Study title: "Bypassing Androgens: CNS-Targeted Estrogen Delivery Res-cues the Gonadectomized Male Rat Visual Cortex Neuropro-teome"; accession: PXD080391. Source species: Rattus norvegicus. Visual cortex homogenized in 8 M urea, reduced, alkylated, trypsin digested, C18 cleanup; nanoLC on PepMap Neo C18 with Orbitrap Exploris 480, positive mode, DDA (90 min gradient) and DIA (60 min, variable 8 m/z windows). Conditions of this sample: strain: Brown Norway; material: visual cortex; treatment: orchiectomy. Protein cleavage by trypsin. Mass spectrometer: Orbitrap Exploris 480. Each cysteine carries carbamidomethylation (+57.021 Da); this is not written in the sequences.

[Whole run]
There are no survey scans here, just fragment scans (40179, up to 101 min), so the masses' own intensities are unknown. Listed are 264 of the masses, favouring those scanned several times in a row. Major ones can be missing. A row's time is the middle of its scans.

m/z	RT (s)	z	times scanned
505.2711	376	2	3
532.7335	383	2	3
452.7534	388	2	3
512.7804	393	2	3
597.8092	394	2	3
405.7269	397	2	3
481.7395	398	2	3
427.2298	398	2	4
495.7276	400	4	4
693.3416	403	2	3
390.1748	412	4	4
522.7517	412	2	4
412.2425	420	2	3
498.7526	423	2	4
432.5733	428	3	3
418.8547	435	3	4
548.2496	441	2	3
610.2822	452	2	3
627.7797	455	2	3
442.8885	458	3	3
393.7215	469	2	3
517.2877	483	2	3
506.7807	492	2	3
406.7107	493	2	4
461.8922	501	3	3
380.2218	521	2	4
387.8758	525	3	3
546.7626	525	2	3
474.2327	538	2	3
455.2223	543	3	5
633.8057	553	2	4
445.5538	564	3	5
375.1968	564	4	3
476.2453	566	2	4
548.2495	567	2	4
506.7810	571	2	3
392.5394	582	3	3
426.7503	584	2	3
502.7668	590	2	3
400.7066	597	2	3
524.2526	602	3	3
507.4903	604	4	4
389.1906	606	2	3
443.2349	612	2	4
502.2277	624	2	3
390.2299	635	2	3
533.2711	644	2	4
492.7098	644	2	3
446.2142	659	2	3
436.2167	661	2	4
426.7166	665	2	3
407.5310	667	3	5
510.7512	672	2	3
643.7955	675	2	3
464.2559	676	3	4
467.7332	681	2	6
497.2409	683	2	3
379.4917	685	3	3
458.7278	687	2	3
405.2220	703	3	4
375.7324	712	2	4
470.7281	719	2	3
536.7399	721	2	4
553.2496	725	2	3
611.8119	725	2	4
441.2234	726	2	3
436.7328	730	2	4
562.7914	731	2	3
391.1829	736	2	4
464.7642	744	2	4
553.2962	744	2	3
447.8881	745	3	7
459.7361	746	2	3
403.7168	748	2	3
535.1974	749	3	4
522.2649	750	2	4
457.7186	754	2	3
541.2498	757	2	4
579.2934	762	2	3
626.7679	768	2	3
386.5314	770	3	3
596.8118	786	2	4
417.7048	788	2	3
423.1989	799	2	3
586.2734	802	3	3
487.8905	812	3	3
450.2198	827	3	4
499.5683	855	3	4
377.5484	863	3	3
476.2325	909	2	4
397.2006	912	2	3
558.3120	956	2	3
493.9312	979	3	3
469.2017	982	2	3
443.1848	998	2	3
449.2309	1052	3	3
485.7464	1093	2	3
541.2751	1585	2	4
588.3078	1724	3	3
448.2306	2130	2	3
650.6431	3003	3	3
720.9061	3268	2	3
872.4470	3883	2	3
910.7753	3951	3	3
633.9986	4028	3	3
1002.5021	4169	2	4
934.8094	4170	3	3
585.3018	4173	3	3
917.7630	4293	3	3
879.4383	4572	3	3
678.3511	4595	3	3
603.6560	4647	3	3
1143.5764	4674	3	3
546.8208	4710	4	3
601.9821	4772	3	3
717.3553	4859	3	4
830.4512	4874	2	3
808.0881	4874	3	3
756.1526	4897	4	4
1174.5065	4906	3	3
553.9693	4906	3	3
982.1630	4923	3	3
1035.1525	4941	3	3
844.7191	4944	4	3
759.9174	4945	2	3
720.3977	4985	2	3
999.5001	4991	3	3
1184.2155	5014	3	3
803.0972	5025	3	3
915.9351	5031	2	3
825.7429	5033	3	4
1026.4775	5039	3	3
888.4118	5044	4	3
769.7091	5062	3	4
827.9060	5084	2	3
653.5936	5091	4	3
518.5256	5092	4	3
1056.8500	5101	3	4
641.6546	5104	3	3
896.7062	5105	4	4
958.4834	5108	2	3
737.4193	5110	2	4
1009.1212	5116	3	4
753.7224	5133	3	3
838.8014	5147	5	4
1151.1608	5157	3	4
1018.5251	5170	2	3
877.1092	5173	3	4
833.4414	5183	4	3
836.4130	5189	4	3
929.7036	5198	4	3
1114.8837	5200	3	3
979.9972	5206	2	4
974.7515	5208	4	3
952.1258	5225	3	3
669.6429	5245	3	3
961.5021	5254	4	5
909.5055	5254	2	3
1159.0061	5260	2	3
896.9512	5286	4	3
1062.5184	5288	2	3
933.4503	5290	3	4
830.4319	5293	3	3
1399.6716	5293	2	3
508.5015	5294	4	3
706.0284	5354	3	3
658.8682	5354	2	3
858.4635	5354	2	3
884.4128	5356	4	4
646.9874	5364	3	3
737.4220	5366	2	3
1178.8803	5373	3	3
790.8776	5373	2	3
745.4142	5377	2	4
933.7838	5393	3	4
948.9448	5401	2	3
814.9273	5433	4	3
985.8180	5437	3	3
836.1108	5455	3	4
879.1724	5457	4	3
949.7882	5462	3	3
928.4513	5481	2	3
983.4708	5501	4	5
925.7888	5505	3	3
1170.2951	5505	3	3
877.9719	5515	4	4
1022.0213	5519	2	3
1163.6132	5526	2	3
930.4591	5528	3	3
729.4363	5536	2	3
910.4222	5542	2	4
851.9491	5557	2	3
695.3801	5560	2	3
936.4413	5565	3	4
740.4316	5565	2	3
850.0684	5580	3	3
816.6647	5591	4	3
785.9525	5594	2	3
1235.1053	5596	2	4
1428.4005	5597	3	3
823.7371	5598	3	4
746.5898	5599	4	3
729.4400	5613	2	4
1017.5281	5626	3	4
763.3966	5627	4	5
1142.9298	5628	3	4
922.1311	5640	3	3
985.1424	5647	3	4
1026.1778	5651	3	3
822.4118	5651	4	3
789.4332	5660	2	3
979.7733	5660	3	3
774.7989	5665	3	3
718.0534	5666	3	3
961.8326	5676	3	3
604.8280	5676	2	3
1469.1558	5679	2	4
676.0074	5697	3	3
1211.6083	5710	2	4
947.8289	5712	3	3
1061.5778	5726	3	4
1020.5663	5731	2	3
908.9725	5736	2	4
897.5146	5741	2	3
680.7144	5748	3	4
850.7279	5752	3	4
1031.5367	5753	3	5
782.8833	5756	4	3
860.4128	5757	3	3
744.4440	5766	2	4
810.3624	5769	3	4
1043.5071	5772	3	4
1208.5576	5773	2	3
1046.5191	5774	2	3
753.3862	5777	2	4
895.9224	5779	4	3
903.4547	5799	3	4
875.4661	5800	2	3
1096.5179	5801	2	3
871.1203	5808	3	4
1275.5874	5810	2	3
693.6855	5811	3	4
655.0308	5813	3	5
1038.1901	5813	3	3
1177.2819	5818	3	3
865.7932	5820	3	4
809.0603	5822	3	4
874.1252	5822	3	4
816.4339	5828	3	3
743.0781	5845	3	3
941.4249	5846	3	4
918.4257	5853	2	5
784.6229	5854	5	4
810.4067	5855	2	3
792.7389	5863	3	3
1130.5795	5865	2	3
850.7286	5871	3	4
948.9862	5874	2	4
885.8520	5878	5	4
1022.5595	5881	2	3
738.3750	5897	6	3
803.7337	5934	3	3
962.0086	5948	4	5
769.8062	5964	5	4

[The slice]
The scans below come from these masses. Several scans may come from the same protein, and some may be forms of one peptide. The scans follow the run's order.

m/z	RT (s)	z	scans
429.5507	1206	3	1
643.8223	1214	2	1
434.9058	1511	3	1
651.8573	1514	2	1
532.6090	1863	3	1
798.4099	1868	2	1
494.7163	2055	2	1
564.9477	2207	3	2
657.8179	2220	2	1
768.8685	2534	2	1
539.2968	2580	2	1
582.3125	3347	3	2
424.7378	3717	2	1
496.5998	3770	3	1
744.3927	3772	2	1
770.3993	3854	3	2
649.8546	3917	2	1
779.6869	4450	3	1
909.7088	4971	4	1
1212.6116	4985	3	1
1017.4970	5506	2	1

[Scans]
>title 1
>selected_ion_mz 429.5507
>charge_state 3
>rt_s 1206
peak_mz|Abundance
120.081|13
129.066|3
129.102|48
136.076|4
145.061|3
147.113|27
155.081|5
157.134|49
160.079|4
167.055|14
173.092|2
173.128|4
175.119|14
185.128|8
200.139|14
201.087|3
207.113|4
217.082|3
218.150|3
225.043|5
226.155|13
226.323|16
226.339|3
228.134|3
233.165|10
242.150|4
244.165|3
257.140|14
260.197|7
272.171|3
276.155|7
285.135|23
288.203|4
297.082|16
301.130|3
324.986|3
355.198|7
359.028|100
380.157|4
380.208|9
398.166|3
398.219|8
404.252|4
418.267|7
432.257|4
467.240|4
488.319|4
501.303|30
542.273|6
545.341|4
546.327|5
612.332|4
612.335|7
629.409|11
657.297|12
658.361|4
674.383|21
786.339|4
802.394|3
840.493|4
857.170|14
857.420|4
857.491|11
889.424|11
Fragment annotation: y1+ +K = 147.113 | y2+ +E = 276.155 | y3+ +K = 404.252 | y4+ +P = 501.303 | y7+ +GDE = 802.394 | y8+ +S = 889.424 | b2+ +HF = 285.135 | b3+ +I = 398.219 | b5+ +SG = 542.273 | b6+ +D = 657.297 | b7+ +E = 786.339 | y1-H2O+ = 129.102 | y4-H2O++ = 242.150 | y5-H2O+ = 612.335 | b3-H2O+ = 380.208 | b4-H2O+ = 467.240 | a2+ = 257.140 | int. EPK = 355.198 | F immonium = 120.081
Top hit: HFISGDEPKEK
Match confidence: 99%
From: 2',3'-cyclic-nucleotide 3'-phosphodiesterase (Cnp, P13233)

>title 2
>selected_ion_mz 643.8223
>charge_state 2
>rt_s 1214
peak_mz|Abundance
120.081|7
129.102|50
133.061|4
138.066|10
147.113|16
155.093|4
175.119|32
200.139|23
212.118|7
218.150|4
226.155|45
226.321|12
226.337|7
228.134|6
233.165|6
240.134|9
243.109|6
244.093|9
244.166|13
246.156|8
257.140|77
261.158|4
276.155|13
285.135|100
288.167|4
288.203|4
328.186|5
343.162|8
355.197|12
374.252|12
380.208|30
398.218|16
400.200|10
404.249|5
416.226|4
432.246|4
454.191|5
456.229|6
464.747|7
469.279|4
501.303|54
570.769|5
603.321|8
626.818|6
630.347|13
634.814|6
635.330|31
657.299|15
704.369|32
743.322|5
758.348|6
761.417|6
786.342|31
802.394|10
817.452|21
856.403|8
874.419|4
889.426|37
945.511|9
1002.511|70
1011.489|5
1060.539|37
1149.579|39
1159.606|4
Same neutral mass as scan 1, in a different charge state and at about the same time. Recurring here: that scan's b6+, b7+, y1+, y2+, y3+, y4+, y7+ and y8+.
Fragment annotation: y1+ +K = 147.113 | y2+ +E = 276.155 | y3+ +K = 404.249 | y4+ +P = 501.303 | y5+ +E = 630.347 | y7+ +GD = 802.394 | y8+ +S = 889.426 | y9+ +I = 1002.511 | y10+ +F = 1149.579 | b2+ +HF = 285.135 | b3+ +I = 398.218 | b6+ +SGD = 657.299 | b7+ +E = 786.342 | b9+ +PK = 1011.489 | b10++ +E = 570.769 | y1-H2O+ = 129.102 | b3-H2O+ = 380.208 | a2+ = 257.140 | a7+ = 758.348 | precursor-H2O++ = 634.814 | int. PK = 226.155 | int. FI-CO = 233.165 | int. FI = 261.158 | int. EPK = 355.197 | F immonium = 120.081
Top hit: HFISGDEPKEK
Match confidence: 99%
From: 2',3'-cyclic-nucleotide 3'-phosphodiesterase (Cnp, P13233)

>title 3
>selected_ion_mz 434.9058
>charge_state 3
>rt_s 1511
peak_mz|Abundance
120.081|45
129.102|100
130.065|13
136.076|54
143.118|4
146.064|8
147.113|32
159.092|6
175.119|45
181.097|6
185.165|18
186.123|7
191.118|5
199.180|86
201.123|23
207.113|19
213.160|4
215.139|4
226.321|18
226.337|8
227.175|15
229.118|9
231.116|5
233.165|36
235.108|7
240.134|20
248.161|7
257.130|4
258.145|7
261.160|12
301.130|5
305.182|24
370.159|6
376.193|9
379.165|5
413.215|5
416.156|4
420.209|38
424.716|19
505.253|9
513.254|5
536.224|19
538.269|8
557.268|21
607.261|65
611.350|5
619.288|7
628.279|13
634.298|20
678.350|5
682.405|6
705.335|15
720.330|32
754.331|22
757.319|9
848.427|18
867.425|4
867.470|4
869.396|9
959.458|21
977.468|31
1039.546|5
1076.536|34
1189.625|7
Fragment annotation: y1+ +K = 147.113 | y2+ +T = 248.161 | y3+ +G = 305.182 | y4+ +N(deam) = 420.209 | y5+ +H = 557.268 | y6+ +Y = 720.330 | y7+ +K = 848.427 | y7++ = 424.716 | y8+ +E = 977.468 | y9+ +V = 1076.536 | y10+ +I = 1189.625 | b2+ +LI = 227.175 | y1-H2O+ = 129.102 | y8-H2O+ = 959.458 | a2+ = 199.180 | int. YHN(deam) = 416.156 | Y immonium = 136.076
Top hit: LIVEKYHN(deam)GTK
Match confidence: 99%
From: 2',3'-cyclic-nucleotide 3'-phosphodiesterase (Cnp, P13233)

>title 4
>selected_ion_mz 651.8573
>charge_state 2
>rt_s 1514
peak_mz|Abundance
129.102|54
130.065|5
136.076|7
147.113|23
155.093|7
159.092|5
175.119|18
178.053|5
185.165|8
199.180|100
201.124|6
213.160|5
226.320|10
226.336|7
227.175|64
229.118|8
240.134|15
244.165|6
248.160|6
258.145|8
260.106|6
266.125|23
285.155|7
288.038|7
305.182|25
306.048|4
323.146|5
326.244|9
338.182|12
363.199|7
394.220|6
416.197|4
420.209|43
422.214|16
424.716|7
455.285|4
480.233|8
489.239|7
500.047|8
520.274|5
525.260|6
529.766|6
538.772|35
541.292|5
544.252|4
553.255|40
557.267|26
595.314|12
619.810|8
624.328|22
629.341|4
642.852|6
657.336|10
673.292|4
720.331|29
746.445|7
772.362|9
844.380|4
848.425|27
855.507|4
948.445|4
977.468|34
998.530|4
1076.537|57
Same neutral mass as scan 3, in a different charge state and at about the same time. Recurring here: that scan's y3+, y4+, y5+, y6+, y7+, y7++, y8+ and y9+.
Fragment annotation: y1+ +K = 147.113 | y2+ +T = 248.160 | y3+ +G = 305.182 | y4+ +N(deam) = 420.209 | y5+ +H = 557.267 | y6+ +Y = 720.331 | y7+ +K = 848.425 | y7++ = 424.716 | y8+ +E = 977.468 | y8++ = 489.239 | y9+ +V = 1076.537 | y9++ = 538.772 | y10++ +I = 595.314 | b2+ +LI = 227.175 | b3+ +V = 326.244 | b4+ +E = 455.285 | b6+ +KY = 746.445 | b8+ +HN(deam) = 998.530 | y1-H2O+ = 129.102 | y8-H2O++ = 480.233 | y9-H2O++ = 529.766 | a2+ = 199.180 | precursor-H2O++ = 642.852 | int. IV-CO = 185.165 | int. VE-CO = 201.124 | int. IV = 213.160 | int. VE = 229.118 | int. EK-H2O = 240.134 | int. EK = 258.145 | int. VEKY = 520.274 | int. KYHN(deam) = 544.252 | Y immonium = 136.076
Top hit: LIVEKYHN(deam)GTK
Match confidence: 99%
From: 2',3'-cyclic-nucleotide 3'-phosphodiesterase (Cnp, P13233)

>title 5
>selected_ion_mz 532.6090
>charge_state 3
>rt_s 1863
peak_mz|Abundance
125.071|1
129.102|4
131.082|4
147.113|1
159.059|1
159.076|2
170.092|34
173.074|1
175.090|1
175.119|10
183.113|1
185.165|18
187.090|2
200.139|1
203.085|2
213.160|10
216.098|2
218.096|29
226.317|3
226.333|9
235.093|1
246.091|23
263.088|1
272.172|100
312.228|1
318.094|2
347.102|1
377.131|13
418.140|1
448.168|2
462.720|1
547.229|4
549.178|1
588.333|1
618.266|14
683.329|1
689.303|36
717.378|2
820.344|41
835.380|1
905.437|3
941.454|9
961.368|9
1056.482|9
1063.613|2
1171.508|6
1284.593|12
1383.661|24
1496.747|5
Fragment annotation: y1+ +R = 175.119 | y7+ = 941.454 | y8+ +D = 1056.482 | y9+ +D = 1171.508 | y10+ +L = 1284.593 | y11+ +V = 1383.661 | y12+ +L = 1496.747 | b2+ +VL = 213.160 | b3+ +V = 312.228 | y7-NH3++ = 462.720 | y11-H2O++ = 683.329 | a2+ = 185.165
Top hit: VLVLDDTNHERER
Match confidence: 99%
From: 2',3'-cyclic-nucleotide 3'-phosphodiesterase (Cnp, P13233)
Probably mixed in: NMMAACDPR, 2+, precursor 533.22. Ions: b2+ = 246.091 | y2+ = 272.172 | b3+ = 377.131 | b4+ = 448.168 | y4+ = 547.229 | y5+ = 618.266 | y6+ = 689.303 | y7+ = 820.344

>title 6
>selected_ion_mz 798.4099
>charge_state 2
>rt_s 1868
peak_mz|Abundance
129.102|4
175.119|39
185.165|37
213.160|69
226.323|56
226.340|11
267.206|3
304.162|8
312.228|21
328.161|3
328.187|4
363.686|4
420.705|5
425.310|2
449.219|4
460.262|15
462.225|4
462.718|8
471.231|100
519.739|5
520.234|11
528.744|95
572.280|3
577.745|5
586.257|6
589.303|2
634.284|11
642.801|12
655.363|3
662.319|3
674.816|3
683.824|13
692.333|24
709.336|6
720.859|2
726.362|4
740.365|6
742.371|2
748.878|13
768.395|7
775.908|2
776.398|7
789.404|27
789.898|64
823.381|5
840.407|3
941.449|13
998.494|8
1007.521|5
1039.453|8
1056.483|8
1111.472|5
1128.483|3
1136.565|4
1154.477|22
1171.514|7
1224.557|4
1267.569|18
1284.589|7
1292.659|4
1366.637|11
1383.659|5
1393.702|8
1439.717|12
The same neutral mass as scan 5, in a different charge state and at about the same time. Shared peaks include that scan's b2+, b3+, y1+, y7+, y8+, y9+, y10+ and y11+.
Fragment annotation: y1+ +R = 175.119 | y2+ +E = 304.162 | y3+ +R = 460.262 | y4+ +E = 589.303 | y5+ +H = 726.362 | y6+ +N = 840.407 | y6++ = 420.705 | y7+ +T = 941.449 | y7++ = 471.231 | y8+ +D = 1056.483 | y8++ = 528.744 | y9+ +D = 1171.514 | y9++ = 586.257 | y10+ +L = 1284.589 | y10++ = 642.801 | y11+ +V = 1383.659 | y11++ = 692.333 | y12++ +L = 748.878 | b2+ +VL = 213.160 | b3+ +V = 312.228 | b4+ +L = 425.310 | b6+ +DD = 655.363 | b9+ +TNH = 1007.521 | b10+ +E = 1136.565 | b11+ +R = 1292.659 | y4-NH3+ = 572.280 | y5-NH3+ = 709.336 | y6-NH3+ = 823.381 | y7-H2O++ = 462.225 | y7-NH3++ = 462.718 | y8-NH3+ = 1039.453 | y8-H2O++ = 519.739 | y8-NH3++ = 520.234 | y9-NH3+ = 1154.477 | y9-NH3++ = 577.745 | y10-NH3+ = 1267.569 | y10-NH3++ = 634.284 | y11-NH3+ = 1366.637 | y11-NH3++ = 683.824 | y12-NH3++ = 740.365 | a2+ = 185.165 | precursor-H2O++ = 789.404 | precursor-NH3++ = 789.898 | int. VLD = 328.187
Top hit: VLVLDDTNHERER
Match confidence: 99%
From: 2',3'-cyclic-nucleotide 3'-phosphodiesterase (Cnp, P13233)

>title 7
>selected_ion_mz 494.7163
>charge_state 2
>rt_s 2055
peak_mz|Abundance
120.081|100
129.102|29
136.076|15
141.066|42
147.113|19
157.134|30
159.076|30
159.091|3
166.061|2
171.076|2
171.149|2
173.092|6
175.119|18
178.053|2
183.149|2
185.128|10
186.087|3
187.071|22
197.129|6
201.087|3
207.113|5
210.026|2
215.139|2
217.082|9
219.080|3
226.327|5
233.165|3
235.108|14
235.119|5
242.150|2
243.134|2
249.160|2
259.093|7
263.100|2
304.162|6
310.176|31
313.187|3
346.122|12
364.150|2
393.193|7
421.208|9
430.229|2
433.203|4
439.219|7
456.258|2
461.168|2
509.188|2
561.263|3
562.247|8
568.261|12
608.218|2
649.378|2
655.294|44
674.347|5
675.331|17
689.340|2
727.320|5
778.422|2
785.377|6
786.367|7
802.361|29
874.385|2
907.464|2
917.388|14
Fragment annotation: y1+ +K = 147.113 | y2+ +Y = 310.176 | y3+ +E = 439.219 | y4+ +E = 568.261 | y5+ +S = 655.294 | y6+ +F = 802.361 | y7+ +D = 917.388 | b2+ +AD = 187.071 | y1-H2O+ = 129.102 | y3-H2O+ = 421.208 | a2+ = 159.076 | int. FS-CO = 207.113 | int. SE = 217.082 | int. FS = 235.108 | int. EE = 259.093 | int. SEE = 346.122 | int. FSE = 364.150 | int. SEEY = 509.188 | F immonium = 120.081 | Y immonium = 136.076
Top hit: ADFSEEYK
Match confidence: 99%
From: 2',3'-cyclic-nucleotide 3'-phosphodiesterase (Cnp, P13233)

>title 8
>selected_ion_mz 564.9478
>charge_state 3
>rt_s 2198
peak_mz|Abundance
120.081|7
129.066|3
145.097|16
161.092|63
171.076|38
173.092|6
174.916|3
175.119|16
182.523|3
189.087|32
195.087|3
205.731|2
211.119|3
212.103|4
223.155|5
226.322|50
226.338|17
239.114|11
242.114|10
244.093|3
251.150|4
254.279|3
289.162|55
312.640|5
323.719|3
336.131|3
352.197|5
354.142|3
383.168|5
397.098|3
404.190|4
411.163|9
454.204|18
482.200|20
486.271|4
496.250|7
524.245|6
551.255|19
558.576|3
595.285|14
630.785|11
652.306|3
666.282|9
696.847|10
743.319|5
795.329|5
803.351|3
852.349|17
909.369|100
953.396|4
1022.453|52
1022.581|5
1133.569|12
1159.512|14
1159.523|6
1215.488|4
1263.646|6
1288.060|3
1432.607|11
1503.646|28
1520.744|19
Fragment annotation: y1+ +R = 175.119 | y8++ = 486.271 | y10+ +EY = 1263.646 | y11++ +E = 696.847 | y13+ +GA = 1520.744 | b2+ +AT = 173.092 | b3-H2O+ = 212.103 | a2+ = 145.097
Top hit: ATGAEEYAQQDVVRR
Match confidence: 90%
From: 2',3'-cyclic-nucleotide 3'-phosphodiesterase (Cnp, P13233)

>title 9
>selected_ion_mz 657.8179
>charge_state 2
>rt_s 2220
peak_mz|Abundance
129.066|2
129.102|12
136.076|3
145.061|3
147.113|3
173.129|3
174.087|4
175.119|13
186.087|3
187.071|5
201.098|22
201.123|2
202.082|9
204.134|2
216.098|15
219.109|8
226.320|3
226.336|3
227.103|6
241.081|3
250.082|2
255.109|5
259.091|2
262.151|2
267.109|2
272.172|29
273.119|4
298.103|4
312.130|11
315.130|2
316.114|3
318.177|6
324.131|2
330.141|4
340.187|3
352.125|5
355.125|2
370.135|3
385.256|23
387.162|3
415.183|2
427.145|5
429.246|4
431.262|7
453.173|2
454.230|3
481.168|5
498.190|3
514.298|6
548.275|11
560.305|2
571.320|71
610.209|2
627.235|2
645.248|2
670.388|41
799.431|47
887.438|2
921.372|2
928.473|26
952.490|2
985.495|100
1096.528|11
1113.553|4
Fragment annotation: y1+ +R = 175.119 | y2+ +P = 272.172 | y3+ +L = 385.256 | y4+ +E = 514.298 | y5+ +G = 571.320 | y6+ +V = 670.388 | y7+ +E = 799.431 | y8+ +E = 928.473 | y9+ +G = 985.495 | y10+ +Q = 1113.553 | b3+ +GGS = 202.082 | b4+ +Q = 330.141 | b5+ +G = 387.162 | b7+ +EE = 645.248 | y10-NH3+ = 1096.528 | y10-H2O++ = 548.275 | b4-H2O+ = 312.130 | b5-NH3+ = 370.135 | b6-H2O+ = 498.190 | b7-H2O+ = 627.235 | a3+ = 174.087 | int. GS = 145.061 | int. QG = 186.087 | int. GE = 187.071 | int. SQ = 216.098 | int. EE-H2O = 241.081 | int. GSQ-H2O = 255.109 | int. EE = 259.091 | int. GSQ = 273.119 | int. GEE-H2O = 298.103 | int. QGE = 315.130 | int. GEE = 316.114 | int. ELP = 340.187 | int. GEEV = 415.183
Top hit: GGSQGEEVGELPR
Match confidence: 99%
From: 2',3'-cyclic-nucleotide 3'-phosphodiesterase (Cnp, P13233)

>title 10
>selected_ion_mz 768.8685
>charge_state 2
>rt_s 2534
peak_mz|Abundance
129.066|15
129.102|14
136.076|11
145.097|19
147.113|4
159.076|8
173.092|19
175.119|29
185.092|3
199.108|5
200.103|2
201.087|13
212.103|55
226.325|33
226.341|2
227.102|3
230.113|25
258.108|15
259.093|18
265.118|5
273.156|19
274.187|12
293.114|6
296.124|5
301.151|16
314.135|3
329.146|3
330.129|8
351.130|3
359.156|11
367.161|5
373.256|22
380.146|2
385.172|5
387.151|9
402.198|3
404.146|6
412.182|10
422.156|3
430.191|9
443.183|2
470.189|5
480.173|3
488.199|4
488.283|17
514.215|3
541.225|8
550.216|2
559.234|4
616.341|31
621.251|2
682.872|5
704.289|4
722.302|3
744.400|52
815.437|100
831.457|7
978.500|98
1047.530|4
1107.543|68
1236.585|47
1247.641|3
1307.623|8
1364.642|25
Against scan 8, the neutral mass is about 156.10 Da lighter. Recurring here: scan 8's b2+ and y1+. Moved by the same mass: scan 8's y10+ to 1107.543 (y9+ here), y13+ to 1364.642 (y12+ here).
Fragment annotation: y1+ +R = 175.119 | y2+ +V = 274.187 | y3+ +V = 373.256 | y4+ +D = 488.283 | y5+ +Q = 616.341 | y6+ +Q = 744.400 | y7+ +A = 815.437 | y8+ +Y = 978.500 | y9+ +E = 1107.543 | y10+ +E = 1236.585 | y11+ +A = 1307.623 | y12+ +G = 1364.642 | b2+ +AT = 173.092 | b3+ +G = 230.113 | b4+ +A = 301.151 | b5+ +E = 430.191 | b6+ +E = 559.234 | b7+ +Y = 722.302 | b3-H2O+ = 212.103 | b5-H2O+ = 412.182 | b6-H2O+ = 541.225 | b7-H2O+ = 704.289 | a2+ = 145.097 | a4+ = 273.156 | a5+ = 402.198 | int. GA = 129.066 | int. TG = 159.076 | int. AQ = 200.103 | int. AE = 201.087 | int. GAE = 258.108 | int. EE = 259.093 | int. EY-CO = 265.118 | int. EY = 293.114 | int. AEE = 330.129 | int. TGAE = 359.156 | int. GAEE = 387.151 | int. EEY-H2O = 404.146 | int. EEY = 422.156 | Y immonium = 136.076
Top hit: ATGAEEYAQQDVVR
Match confidence: 99%
From: 2',3'-cyclic-nucleotide 3'-phosphodiesterase (Cnp, P13233)

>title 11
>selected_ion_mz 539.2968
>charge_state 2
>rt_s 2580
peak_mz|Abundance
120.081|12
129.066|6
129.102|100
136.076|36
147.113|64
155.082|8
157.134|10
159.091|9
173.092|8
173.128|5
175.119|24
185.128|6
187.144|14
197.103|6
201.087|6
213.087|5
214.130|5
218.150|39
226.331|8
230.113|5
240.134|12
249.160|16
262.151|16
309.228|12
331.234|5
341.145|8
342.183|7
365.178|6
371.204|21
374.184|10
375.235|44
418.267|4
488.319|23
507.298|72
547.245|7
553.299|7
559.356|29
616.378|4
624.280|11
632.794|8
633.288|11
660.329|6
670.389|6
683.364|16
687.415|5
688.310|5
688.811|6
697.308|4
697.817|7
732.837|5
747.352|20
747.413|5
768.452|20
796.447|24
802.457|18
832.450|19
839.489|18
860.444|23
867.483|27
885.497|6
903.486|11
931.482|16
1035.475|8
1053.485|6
Fragment annotation: y1+ +K = 147.113 | y2+ +A = 218.150 | y3+ +L = 331.234 | y4+ +S = 418.267 | b2+ +GR = 214.130 | b4+ +WM(ox) = 547.245 | b5+ +L = 660.329 | b6++ +S = 374.184 | b7+ +L = 860.444 | b8+ +A = 931.482 | y1-H2O+ = 129.102 | b2-NH3+ = 197.103 | b6-CH4SO+ = 683.364 | b6-H2O++ = 365.178 | b7-CH4SO+ = 796.447 | b8-CH4SO+ = 867.483 | a7+ = 832.450 | a8+ = 903.486 | precursor-CH4SO++ = 507.298 | W immonium = 159.091
Top hit: GRWM(ox)LSLAK
Match confidence: 99%
From: 2',3'-cyclic-nucleotide 3'-phosphodiesterase (Cnp, P13233)
Probably mixed in: EAEKLESEHPDQAQAILSR, 4+, precursor 538.52. Ions: y1+ = 175.119 | b2+ = 201.087 | y2+ = 262.151 | y3+ = 375.235 | y4+ = 488.319 | y5+ = 559.356 | y6+ = 687.415 | b9+ = 1053.485

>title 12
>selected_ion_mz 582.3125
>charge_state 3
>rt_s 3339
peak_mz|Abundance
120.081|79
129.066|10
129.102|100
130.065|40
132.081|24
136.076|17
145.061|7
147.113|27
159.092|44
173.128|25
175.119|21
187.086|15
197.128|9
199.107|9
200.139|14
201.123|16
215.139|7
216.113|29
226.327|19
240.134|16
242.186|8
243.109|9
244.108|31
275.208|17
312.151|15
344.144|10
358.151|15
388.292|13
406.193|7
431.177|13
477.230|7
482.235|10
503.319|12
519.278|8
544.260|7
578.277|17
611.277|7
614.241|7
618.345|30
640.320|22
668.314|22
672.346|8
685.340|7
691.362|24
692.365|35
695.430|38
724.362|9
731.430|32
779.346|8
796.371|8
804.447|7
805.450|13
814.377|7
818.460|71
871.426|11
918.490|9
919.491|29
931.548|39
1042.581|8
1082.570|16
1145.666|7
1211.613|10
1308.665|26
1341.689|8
Fragment annotation: y1+ +K = 147.113 | y2+ +K = 275.208 | y3+ +L = 388.292 | y4+ +D = 503.319 | y5+ +D = 618.345 | y6+ +L = 731.430 | y7+ +S = 818.460 | y8+ +L = 931.548 | b6+ = 814.377 | y1-H2O+ = 129.102 | y9-NH3+ = 1042.581 | b2-H2O+ = 240.134 | b4-H2O+ = 482.235 | b5-H2O+ = 668.314 | b6-H2O+ = 796.371 | int. LDD = 344.144 | int. SLDD = 431.177 | W immonium = 159.092
Top hit: EKNQWQLSLDDLKK
Match confidence: 99%
From: 2',3'-cyclic-nucleotide 3'-phosphodiesterase (Cnp, P13233)
Probably mixed in: GWNILTNSEK, 2+, precursor 581.30. Ions: b2+ = 244.108 | b3+ = 358.151 | y4+ = 477.230 | y5+ = 578.277 | y6+ = 691.362 | y7+ = 804.447 | y8+ = 918.490

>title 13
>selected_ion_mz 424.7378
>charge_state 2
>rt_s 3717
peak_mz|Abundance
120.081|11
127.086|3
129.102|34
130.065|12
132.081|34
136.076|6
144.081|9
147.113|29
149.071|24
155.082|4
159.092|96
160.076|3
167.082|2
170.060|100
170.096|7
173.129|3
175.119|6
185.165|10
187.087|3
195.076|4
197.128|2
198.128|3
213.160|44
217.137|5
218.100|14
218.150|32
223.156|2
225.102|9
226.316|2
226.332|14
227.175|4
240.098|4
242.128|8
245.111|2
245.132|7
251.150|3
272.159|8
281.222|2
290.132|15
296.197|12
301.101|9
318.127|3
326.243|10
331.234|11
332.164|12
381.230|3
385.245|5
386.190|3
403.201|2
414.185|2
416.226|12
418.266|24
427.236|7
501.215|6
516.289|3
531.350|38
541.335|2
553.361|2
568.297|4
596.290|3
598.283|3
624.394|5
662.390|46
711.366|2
Against scan 11, this peptide measures about 229.12 Da lighter. Recurring here: scan 11's y1+, y2+, y3+ and y4+. Moved by the same mass: scan 11's b4+ to 318.127 (b2+ here).
Fragment annotation: y1+ +K = 147.113 | y2+ +A = 218.150 | y3+ +L = 331.234 | y4+ +S = 418.266 | y5+ +L = 531.350 | y6+ +M = 662.390 | b2+ +WM = 318.127 | y1-H2O+ = 129.102 | a2+ = 290.132 | precursor-NH3++ = 416.226 | int. SLA = 272.159 | int. MLS = 332.164 | int. LSLA = 385.245 | W immonium = 159.092
Top hit: WMLSLAK
Match confidence: 99%
From: 2',3'-cyclic-nucleotide 3'-phosphodiesterase (Cnp, P13233)

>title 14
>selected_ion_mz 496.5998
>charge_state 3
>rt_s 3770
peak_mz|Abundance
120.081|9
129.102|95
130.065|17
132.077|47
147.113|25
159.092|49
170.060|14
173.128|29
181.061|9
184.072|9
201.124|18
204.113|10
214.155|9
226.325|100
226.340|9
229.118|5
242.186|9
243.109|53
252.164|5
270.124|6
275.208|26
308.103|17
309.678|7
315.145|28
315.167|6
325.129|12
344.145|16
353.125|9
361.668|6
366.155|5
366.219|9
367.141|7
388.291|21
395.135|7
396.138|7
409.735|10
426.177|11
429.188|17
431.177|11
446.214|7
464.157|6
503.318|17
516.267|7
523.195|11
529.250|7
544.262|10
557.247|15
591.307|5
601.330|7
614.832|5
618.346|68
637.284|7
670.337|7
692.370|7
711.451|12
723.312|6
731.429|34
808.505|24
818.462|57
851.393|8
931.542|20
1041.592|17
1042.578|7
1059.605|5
Against scan 12, the neutral mass is about 257.14 Da lighter. Shared peaks include that scan's y1+, y2+, y3+, y4+, y5+, y6+, y7+ and y8+. Shifted by that mass: scan 12's b6+ to 557.247 (b4+ here).
Fragment annotation: y1+ +K = 147.113 | y2+ +K = 275.208 | y3+ +L = 388.291 | y4+ +D = 503.318 | y4++ = 252.164 | y5+ +D = 618.346 | y5++ = 309.678 | y6+ +L = 731.429 | y6++ = 366.219 | y7+ +S = 818.462 | y7++ = 409.735 | y8+ +L = 931.542 | y9+ +Q = 1059.605 | b2+ +NQ = 243.109 | b3+ +W = 429.188 | b4+ +Q = 557.247 | b5+ +L = 670.337 | y1-H2O+ = 129.102 | y9-H2O+ = 1041.592 | y9-NH3+ = 1042.578 | y10-NH3++ = 614.832 | a4+ = 529.250 | int. LS-CO = 173.128 | int. LS = 201.124 | int. LD = 229.118 | int. LK = 242.186 | int. QW = 315.145 | int. LDD = 344.145 | int. SLDD = 431.177 | W immonium = 159.092
Top hit: NQWQLSLDDLKK
Match confidence: 99%
From: 2',3'-cyclic-nucleotide 3'-phosphodiesterase (Cnp, P13233)

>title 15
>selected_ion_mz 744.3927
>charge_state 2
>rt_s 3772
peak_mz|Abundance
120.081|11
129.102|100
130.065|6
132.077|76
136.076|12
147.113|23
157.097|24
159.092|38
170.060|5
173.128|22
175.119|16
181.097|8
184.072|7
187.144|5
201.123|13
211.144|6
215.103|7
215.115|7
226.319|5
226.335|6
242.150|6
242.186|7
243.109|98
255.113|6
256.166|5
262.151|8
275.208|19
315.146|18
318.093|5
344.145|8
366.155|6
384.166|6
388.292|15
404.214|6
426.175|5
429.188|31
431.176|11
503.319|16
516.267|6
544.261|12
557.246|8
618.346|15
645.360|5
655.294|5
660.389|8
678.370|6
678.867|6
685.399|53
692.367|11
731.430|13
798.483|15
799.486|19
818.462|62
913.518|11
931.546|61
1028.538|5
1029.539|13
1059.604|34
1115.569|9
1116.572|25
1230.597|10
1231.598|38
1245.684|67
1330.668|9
The same neutral mass as scan 14, at another charge and at about the same time. The peaks in common include that scan's y2+, y3+, y4+, y5+, y6+, y7+, y8+ and y9+.
Fragment annotation: y1+ +K = 147.113 | y2+ +K = 275.208 | y3+ +L = 388.292 | y4+ +D = 503.319 | y5+ +D = 618.346 | y6+ +L = 731.430 | y7+ +S = 818.462 | y8+ +L = 931.546 | y9+ +Q = 1059.604 | y10+ +W = 1245.684 | b2+ +NQ = 243.109 | b3+ +W = 429.188 | b4+ +Q = 557.246 | y1-H2O+ = 129.102 | y11-H2O++ = 678.370 | y11-NH3++ = 678.867 | a2+ = 215.115 | int. LS-CO = 173.128 | int. LS = 201.123 | int. QL = 242.150 | int. LK = 242.186 | int. QW = 315.146 | int. LDD = 344.145 | int. SLDD = 431.176 | W immonium = 159.092
Top hit: NQWQLSLDDLKK
Match confidence: 99%
From: 2',3'-cyclic-nucleotide 3'-phosphodiesterase (Cnp, P13233)

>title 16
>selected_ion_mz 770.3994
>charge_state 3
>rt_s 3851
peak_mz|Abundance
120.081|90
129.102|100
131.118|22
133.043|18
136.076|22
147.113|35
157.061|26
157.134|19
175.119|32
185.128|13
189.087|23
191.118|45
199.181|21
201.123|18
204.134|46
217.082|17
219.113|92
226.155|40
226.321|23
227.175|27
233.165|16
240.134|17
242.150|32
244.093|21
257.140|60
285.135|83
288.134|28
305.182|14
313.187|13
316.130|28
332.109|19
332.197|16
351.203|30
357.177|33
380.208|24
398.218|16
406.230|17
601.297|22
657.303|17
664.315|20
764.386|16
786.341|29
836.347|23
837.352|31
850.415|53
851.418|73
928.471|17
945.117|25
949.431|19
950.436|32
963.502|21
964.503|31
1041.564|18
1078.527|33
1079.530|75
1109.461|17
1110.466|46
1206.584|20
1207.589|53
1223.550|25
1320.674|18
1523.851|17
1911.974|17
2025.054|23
Compared with scan 1, the neutral mass is about 1022.55 Da heavier. Recurring here: that scan's b2+, b3+, b6+, b7+ and y1+. Shifted by that mass: that scan's y4+ to 1523.851 (y13+ here), y8+ to 1911.974 (y17+ here).
Fragment annotation: y1+ +K = 147.113 | y2+ +G = 204.134 | y3+ +F = 351.203 | y5+ +SY = 601.297 | y8+ +DLV = 928.471 | y9+ +L = 1041.564 | y13+ = 1523.851 | y17+ = 1911.974 | y18+ +I = 2025.054 | b2+ +HF = 285.135 | b3+ +I = 398.218 | b6+ +SGD = 657.303 | b7+ +E = 786.341 | y1-H2O+ = 129.102 | b3-H2O+ = 380.208 | a2+ = 257.140 | F immonium = 120.081 | Y immonium = 136.076
Top hit: HFISGDEPKEKLDLVSYFGK
Match confidence: 99%
From: 2',3'-cyclic-nucleotide 3'-phosphodiesterase (Cnp, P13233)

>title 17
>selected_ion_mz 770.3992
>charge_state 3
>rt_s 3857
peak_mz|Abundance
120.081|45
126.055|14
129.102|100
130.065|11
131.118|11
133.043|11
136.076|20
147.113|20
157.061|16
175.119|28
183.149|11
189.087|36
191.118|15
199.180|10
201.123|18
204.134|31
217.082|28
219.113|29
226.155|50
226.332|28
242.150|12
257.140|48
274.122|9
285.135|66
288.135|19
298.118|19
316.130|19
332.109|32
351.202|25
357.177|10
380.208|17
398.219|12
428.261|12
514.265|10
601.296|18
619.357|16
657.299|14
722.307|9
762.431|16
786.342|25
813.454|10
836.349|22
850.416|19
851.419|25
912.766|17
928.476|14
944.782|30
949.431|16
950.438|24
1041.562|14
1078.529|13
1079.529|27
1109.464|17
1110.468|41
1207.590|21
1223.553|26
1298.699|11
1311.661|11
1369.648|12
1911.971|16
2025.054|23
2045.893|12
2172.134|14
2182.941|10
The same precursor as scan 16 and at about the same time. Shared peaks include that scan's y1+, y2+, y3+, y5+, y8+, y9+, y17+ and y18+.
Fragment annotation: y1+ +K = 147.113 | y2+ +G = 204.134 | y3+ +F = 351.202 | y4+ +Y = 514.265 | y5+ +S = 601.296 | y7+ +LV = 813.454 | y8+ +D = 928.476 | y9+ +L = 1041.562 | y11+ +EK = 1298.699 | y13++ +PK = 762.431 | y17+ = 1911.971 | y18+ +I = 2025.054 | y19+ +F = 2172.134 | b2+ +HF = 285.135 | b3+ +I = 398.219 | b6+ +SGD = 657.299 | b7+ +E = 786.342 | y1-H2O+ = 129.102 | b3-H2O+ = 380.208 | a2+ = 257.140 | F immonium = 120.081 | Y immonium = 136.076
Top hit: HFISGDEPKEKLDLVSYFGK
Match confidence: 99%
From: 2',3'-cyclic-nucleotide 3'-phosphodiesterase (Cnp, P13233)
Probably mixed in: EWLCLNCQMQR, 2+, precursor 769.34. Ions: y1+ = 175.119 | b2+ = 316.130 | y5+ = 722.307 | y6+ = 836.349 | y7+ = 949.431 | y8+ = 1109.464

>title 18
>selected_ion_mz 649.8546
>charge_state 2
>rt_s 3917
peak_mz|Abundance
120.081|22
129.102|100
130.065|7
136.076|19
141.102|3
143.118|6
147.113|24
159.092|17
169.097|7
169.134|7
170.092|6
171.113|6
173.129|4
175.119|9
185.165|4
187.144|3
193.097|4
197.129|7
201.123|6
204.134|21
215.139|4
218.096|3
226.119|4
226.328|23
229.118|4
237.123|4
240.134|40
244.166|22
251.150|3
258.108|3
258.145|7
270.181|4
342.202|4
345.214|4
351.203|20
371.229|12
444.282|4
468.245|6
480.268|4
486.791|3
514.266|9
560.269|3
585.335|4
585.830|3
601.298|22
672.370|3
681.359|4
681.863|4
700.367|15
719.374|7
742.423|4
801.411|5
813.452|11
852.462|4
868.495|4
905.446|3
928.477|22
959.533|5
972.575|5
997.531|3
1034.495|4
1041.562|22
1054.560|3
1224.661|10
Against scan 17, this peptide measures about 1010.48 Da lighter. The peaks in common include scan 17's y1+, y2+, y3+, y4+, y5+, y7+, y8+ and y9+.
Fragment annotation: y1+ +K = 147.113 | y2+ +G = 204.134 | y3+ +F = 351.203 | y4+ +Y = 514.266 | y5+ +S = 601.298 | y6+ +V = 700.367 | y7+ +L = 813.452 | y8+ +D = 928.477 | y9+ +L = 1041.562 | y10++ +K = 585.335 | b2+ +EK = 258.145 | b3+ +L = 371.229 | y1-H2O+ = 129.102 | b2-H2O+ = 240.134 | b4-H2O+ = 468.245 | int. LD-CO = 201.123 | int. LD = 229.118 | int. LDL = 342.202 | F immonium = 120.081 | Y immonium = 136.076
Top hit: EKLDLVSYFGK
Match confidence: 99%
From: 2',3'-cyclic-nucleotide 3'-phosphodiesterase (Cnp, P13233)
Probably mixed in: KGFSEGLWEIENNPTVK, 3+, precursor 650.00. Ions: y4+ = 444.282 | y6+ = 672.370 | b7+ = 719.374 | y7+ = 801.411 | b8+ = 905.446 | b9+ = 1034.495

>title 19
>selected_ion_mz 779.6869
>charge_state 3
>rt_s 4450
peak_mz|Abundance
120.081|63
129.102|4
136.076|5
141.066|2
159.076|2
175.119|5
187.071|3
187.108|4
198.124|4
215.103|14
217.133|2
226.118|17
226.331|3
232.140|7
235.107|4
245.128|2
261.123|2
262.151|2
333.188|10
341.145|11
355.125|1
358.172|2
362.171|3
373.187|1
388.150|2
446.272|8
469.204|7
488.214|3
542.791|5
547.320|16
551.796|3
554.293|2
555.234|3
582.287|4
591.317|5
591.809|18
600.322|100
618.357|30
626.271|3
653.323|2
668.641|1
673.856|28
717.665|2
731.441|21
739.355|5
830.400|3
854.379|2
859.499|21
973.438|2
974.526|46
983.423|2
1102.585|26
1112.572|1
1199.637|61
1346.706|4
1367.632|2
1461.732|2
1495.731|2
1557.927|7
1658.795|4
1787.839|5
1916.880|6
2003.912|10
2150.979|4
Against scan 7, the neutral mass is about 1348.62 Da heavier. Recurring here: scan 7's b2+. Moved by the same mass: scan 7's y1+ to 1495.731 (y12+ here), y2+ to 1658.795 (y13+ here), y3+ to 1787.839 (y14+ here), y4+ to 1916.880 (y15+ here), y5+ to 2003.912 (y16+ here).
Fragment annotation: y1+ +R = 175.119 | y4+ +GYC = 555.234 | y5+ +A = 626.271 | y6+ +L = 739.355 | y7+ +D = 854.379 | y8+ +E = 983.423 | y11+ +RLD = 1367.632 | y12+ +K = 1495.731 | y13+ +Y = 1658.795 | y14+ +E = 1787.839 | y15+ +E = 1916.880 | y16+ +S = 2003.912 | y16+++ = 668.641 | y17+ +F = 2150.979 | y17+++ = 717.665 | b2+ +AD = 187.071 | a2+ = 159.076 | F immonium = 120.081 | Y immonium = 136.076
Top hit: ADFSEEYKRLDEDLAGYCR
Match confidence: 99%
From: 2',3'-cyclic-nucleotide 3'-phosphodiesterase (Cnp, P13233)

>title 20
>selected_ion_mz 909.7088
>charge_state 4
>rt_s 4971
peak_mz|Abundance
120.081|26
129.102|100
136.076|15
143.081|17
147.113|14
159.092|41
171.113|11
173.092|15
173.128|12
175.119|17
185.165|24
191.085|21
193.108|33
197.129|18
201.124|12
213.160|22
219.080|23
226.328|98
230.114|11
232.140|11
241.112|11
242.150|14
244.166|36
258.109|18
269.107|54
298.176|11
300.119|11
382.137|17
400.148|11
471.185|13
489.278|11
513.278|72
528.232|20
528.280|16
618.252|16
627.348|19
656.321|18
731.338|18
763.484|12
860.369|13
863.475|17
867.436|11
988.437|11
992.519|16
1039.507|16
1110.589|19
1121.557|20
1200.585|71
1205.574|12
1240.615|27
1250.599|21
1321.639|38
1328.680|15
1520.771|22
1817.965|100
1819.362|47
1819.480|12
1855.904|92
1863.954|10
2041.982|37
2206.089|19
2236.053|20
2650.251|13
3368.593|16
Fragment annotation: y1+ +R = 175.119 | y5+ = 513.278 | y12+ = 1200.585 | y13+ +K = 1328.680 | y18+ = 1855.904 | y19+ +W = 2041.982 | b2+ +TA = 173.092 | b3+ +G = 230.114 | b6+ +AQV = 528.280 | b7+ +V = 627.348 | b12+ = 1240.615 | int. SLP = 298.176 | int. PSD = 300.119 | int. PSDLD = 528.232 | int. PSDLDK = 656.321 | W immonium = 159.092
Top hit: TAGAQVVLNEQELQLWPSDLDKPSSSESLPPGSR
Match confidence: 90%
From: 2',3'-cyclic-nucleotide 3'-phosphodiesterase (Cnp, P13233)

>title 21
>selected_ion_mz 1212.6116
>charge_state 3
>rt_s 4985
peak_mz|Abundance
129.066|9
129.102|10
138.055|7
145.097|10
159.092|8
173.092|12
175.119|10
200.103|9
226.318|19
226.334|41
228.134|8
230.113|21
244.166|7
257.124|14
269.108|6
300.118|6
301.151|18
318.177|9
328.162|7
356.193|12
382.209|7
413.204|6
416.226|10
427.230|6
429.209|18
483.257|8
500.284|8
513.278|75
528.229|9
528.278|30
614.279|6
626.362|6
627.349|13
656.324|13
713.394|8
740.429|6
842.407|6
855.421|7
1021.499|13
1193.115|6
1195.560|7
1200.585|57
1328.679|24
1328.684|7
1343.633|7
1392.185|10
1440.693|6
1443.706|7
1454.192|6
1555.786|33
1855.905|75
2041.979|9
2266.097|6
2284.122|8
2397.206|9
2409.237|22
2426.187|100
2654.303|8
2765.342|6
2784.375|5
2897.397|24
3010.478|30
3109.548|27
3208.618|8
The same neutral mass as scan 20, in a different charge state and at about the same time. The peaks in common include scan 20's b6+, b7+, y1+, y5+, y12+, y13+, y18+ and y19+.
Fragment annotation: y1+ +R = 175.119 | y4+ +PGS = 416.226 | y5+ +P = 513.278 | y6+ +L = 626.362 | y7+ +S = 713.394 | y12+ = 1200.585 | y13+ +K = 1328.679 | y14+ +D = 1443.706 | y18+ = 1855.905 | y19+ +W = 2041.979 | y19++ = 1021.499 | b2+ +TA = 173.092 | b3+ +G = 230.113 | b4+ +A = 301.151 | b5+ +Q = 429.209 | b6+ +V = 528.278 | b7+ +V = 627.349 | b8+ +L = 740.429 | b28+ = 3010.478 | y4-NH3++ = 200.103 | y8-NH3++ = 413.204 | y13-NH3++ = 656.324 | y21-NH3+ = 2266.097 | y25-NH3+ = 2765.342 | a2+ = 145.097 | a6+ = 500.284 | int. AG = 129.066 | int. QV = 228.134 | int. GAQ = 257.124 | int. PSD = 300.118 | int. AGAQ = 328.162 | int. GAQV = 356.193 | int. PSDLD = 528.229 | W immonium = 159.092
Top hit: TAGAQVVLNEQELQLWPSDLDKPSSSESLPPGSR
Match confidence: 99%
From: 2',3'-cyclic-nucleotide 3'-phosphodiesterase (Cnp, P13233)

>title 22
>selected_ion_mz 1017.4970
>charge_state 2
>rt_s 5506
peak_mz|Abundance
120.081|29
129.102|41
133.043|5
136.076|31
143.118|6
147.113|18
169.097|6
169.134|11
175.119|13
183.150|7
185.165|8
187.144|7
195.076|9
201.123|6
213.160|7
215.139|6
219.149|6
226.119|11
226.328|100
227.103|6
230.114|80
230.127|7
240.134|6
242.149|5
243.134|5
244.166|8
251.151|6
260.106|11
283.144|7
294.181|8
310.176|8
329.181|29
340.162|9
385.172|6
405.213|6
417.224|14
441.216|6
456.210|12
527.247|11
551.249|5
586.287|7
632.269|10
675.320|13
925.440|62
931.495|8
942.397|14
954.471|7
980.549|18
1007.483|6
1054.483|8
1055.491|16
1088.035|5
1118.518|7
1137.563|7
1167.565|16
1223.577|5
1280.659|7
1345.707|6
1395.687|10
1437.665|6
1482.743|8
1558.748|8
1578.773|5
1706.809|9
Fragment annotation: y1+ +K = 147.113 | y2+ +F = 294.181 | y4+ +YE = 586.287 | y7+ +PQN = 925.440 | y8+ +E = 1054.483 | y9+ +L = 1167.565 | y10+ +I = 1280.659 | y11+ +D = 1395.687 | y12+ +Y = 1558.748 | b2+ +TQ = 230.114 | b3+ +V = 329.181 | y1-H2O+ = 129.102 | y3-H2O+ = 405.213 | int. PQN = 340.162 | int. PQNYE = 632.269 | F immonium = 120.081 | Y immonium = 136.076
Top hit: TQVFYDILEPQNYEFK
Match confidence: 99%
From: Family with sequence similarity 151, member B (Fam151b, A0ABZ3NNM5)

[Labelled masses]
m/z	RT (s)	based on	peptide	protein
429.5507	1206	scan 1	HFISGDEPKEK	Cnp
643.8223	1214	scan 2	HFISGDEPKEK	Cnp
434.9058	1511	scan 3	LIVEKYHN(deam)GTK	Cnp
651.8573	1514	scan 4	LIVEKYHN(deam)GTK	Cnp
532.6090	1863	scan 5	VLVLDDTNHERER	Cnp
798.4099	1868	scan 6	VLVLDDTNHERER	Cnp
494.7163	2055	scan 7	ADFSEEYK	Cnp
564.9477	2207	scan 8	ATGAEEYAQQDVVRR	Cnp
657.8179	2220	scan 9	GGSQGEEVGELPR	Cnp
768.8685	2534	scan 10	ATGAEEYAQQDVVR	Cnp
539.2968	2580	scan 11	GRWM(ox)LSLAK	Cnp
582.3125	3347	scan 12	EKNQWQLSLDDLKK	Cnp
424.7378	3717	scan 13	WMLSLAK	Cnp
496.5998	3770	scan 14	NQWQLSLDDLKK	Cnp
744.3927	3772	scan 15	NQWQLSLDDLKK	Cnp
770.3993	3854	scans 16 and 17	HFISGDEPKEKLDLVSYFGK	Cnp
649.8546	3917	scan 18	EKLDLVSYFGK	Cnp
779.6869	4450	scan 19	ADFSEEYKRLDEDLAGYCR	Cnp
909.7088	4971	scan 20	TAGAQVVLNEQELQLWPSDLDKPSSSESLPPGSR	Cnp
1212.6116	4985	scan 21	TAGAQVVLNEQELQLWPSDLDKPSSSESLPPGSR	Cnp
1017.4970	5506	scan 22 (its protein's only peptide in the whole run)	TQVFYDILEPQNYEFK	Fam151b (rests on one peptide)

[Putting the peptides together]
- Scans 1, 2, 3, 4, 5, 6, 7, 8, 9, 10, 11, 12, 13, 14, 15, 16, 17, 18, 19, 20 and 21: 15 peptides of 2',3'-cyclic-nucleotide 3'-phosphodiesterase (Cnp, P13233). These scans cover residues 69-79, 94-112, 117-129, 162-175, 224-243, 261-275, 294-327, 356-368 and 377-385 of its 420 residues.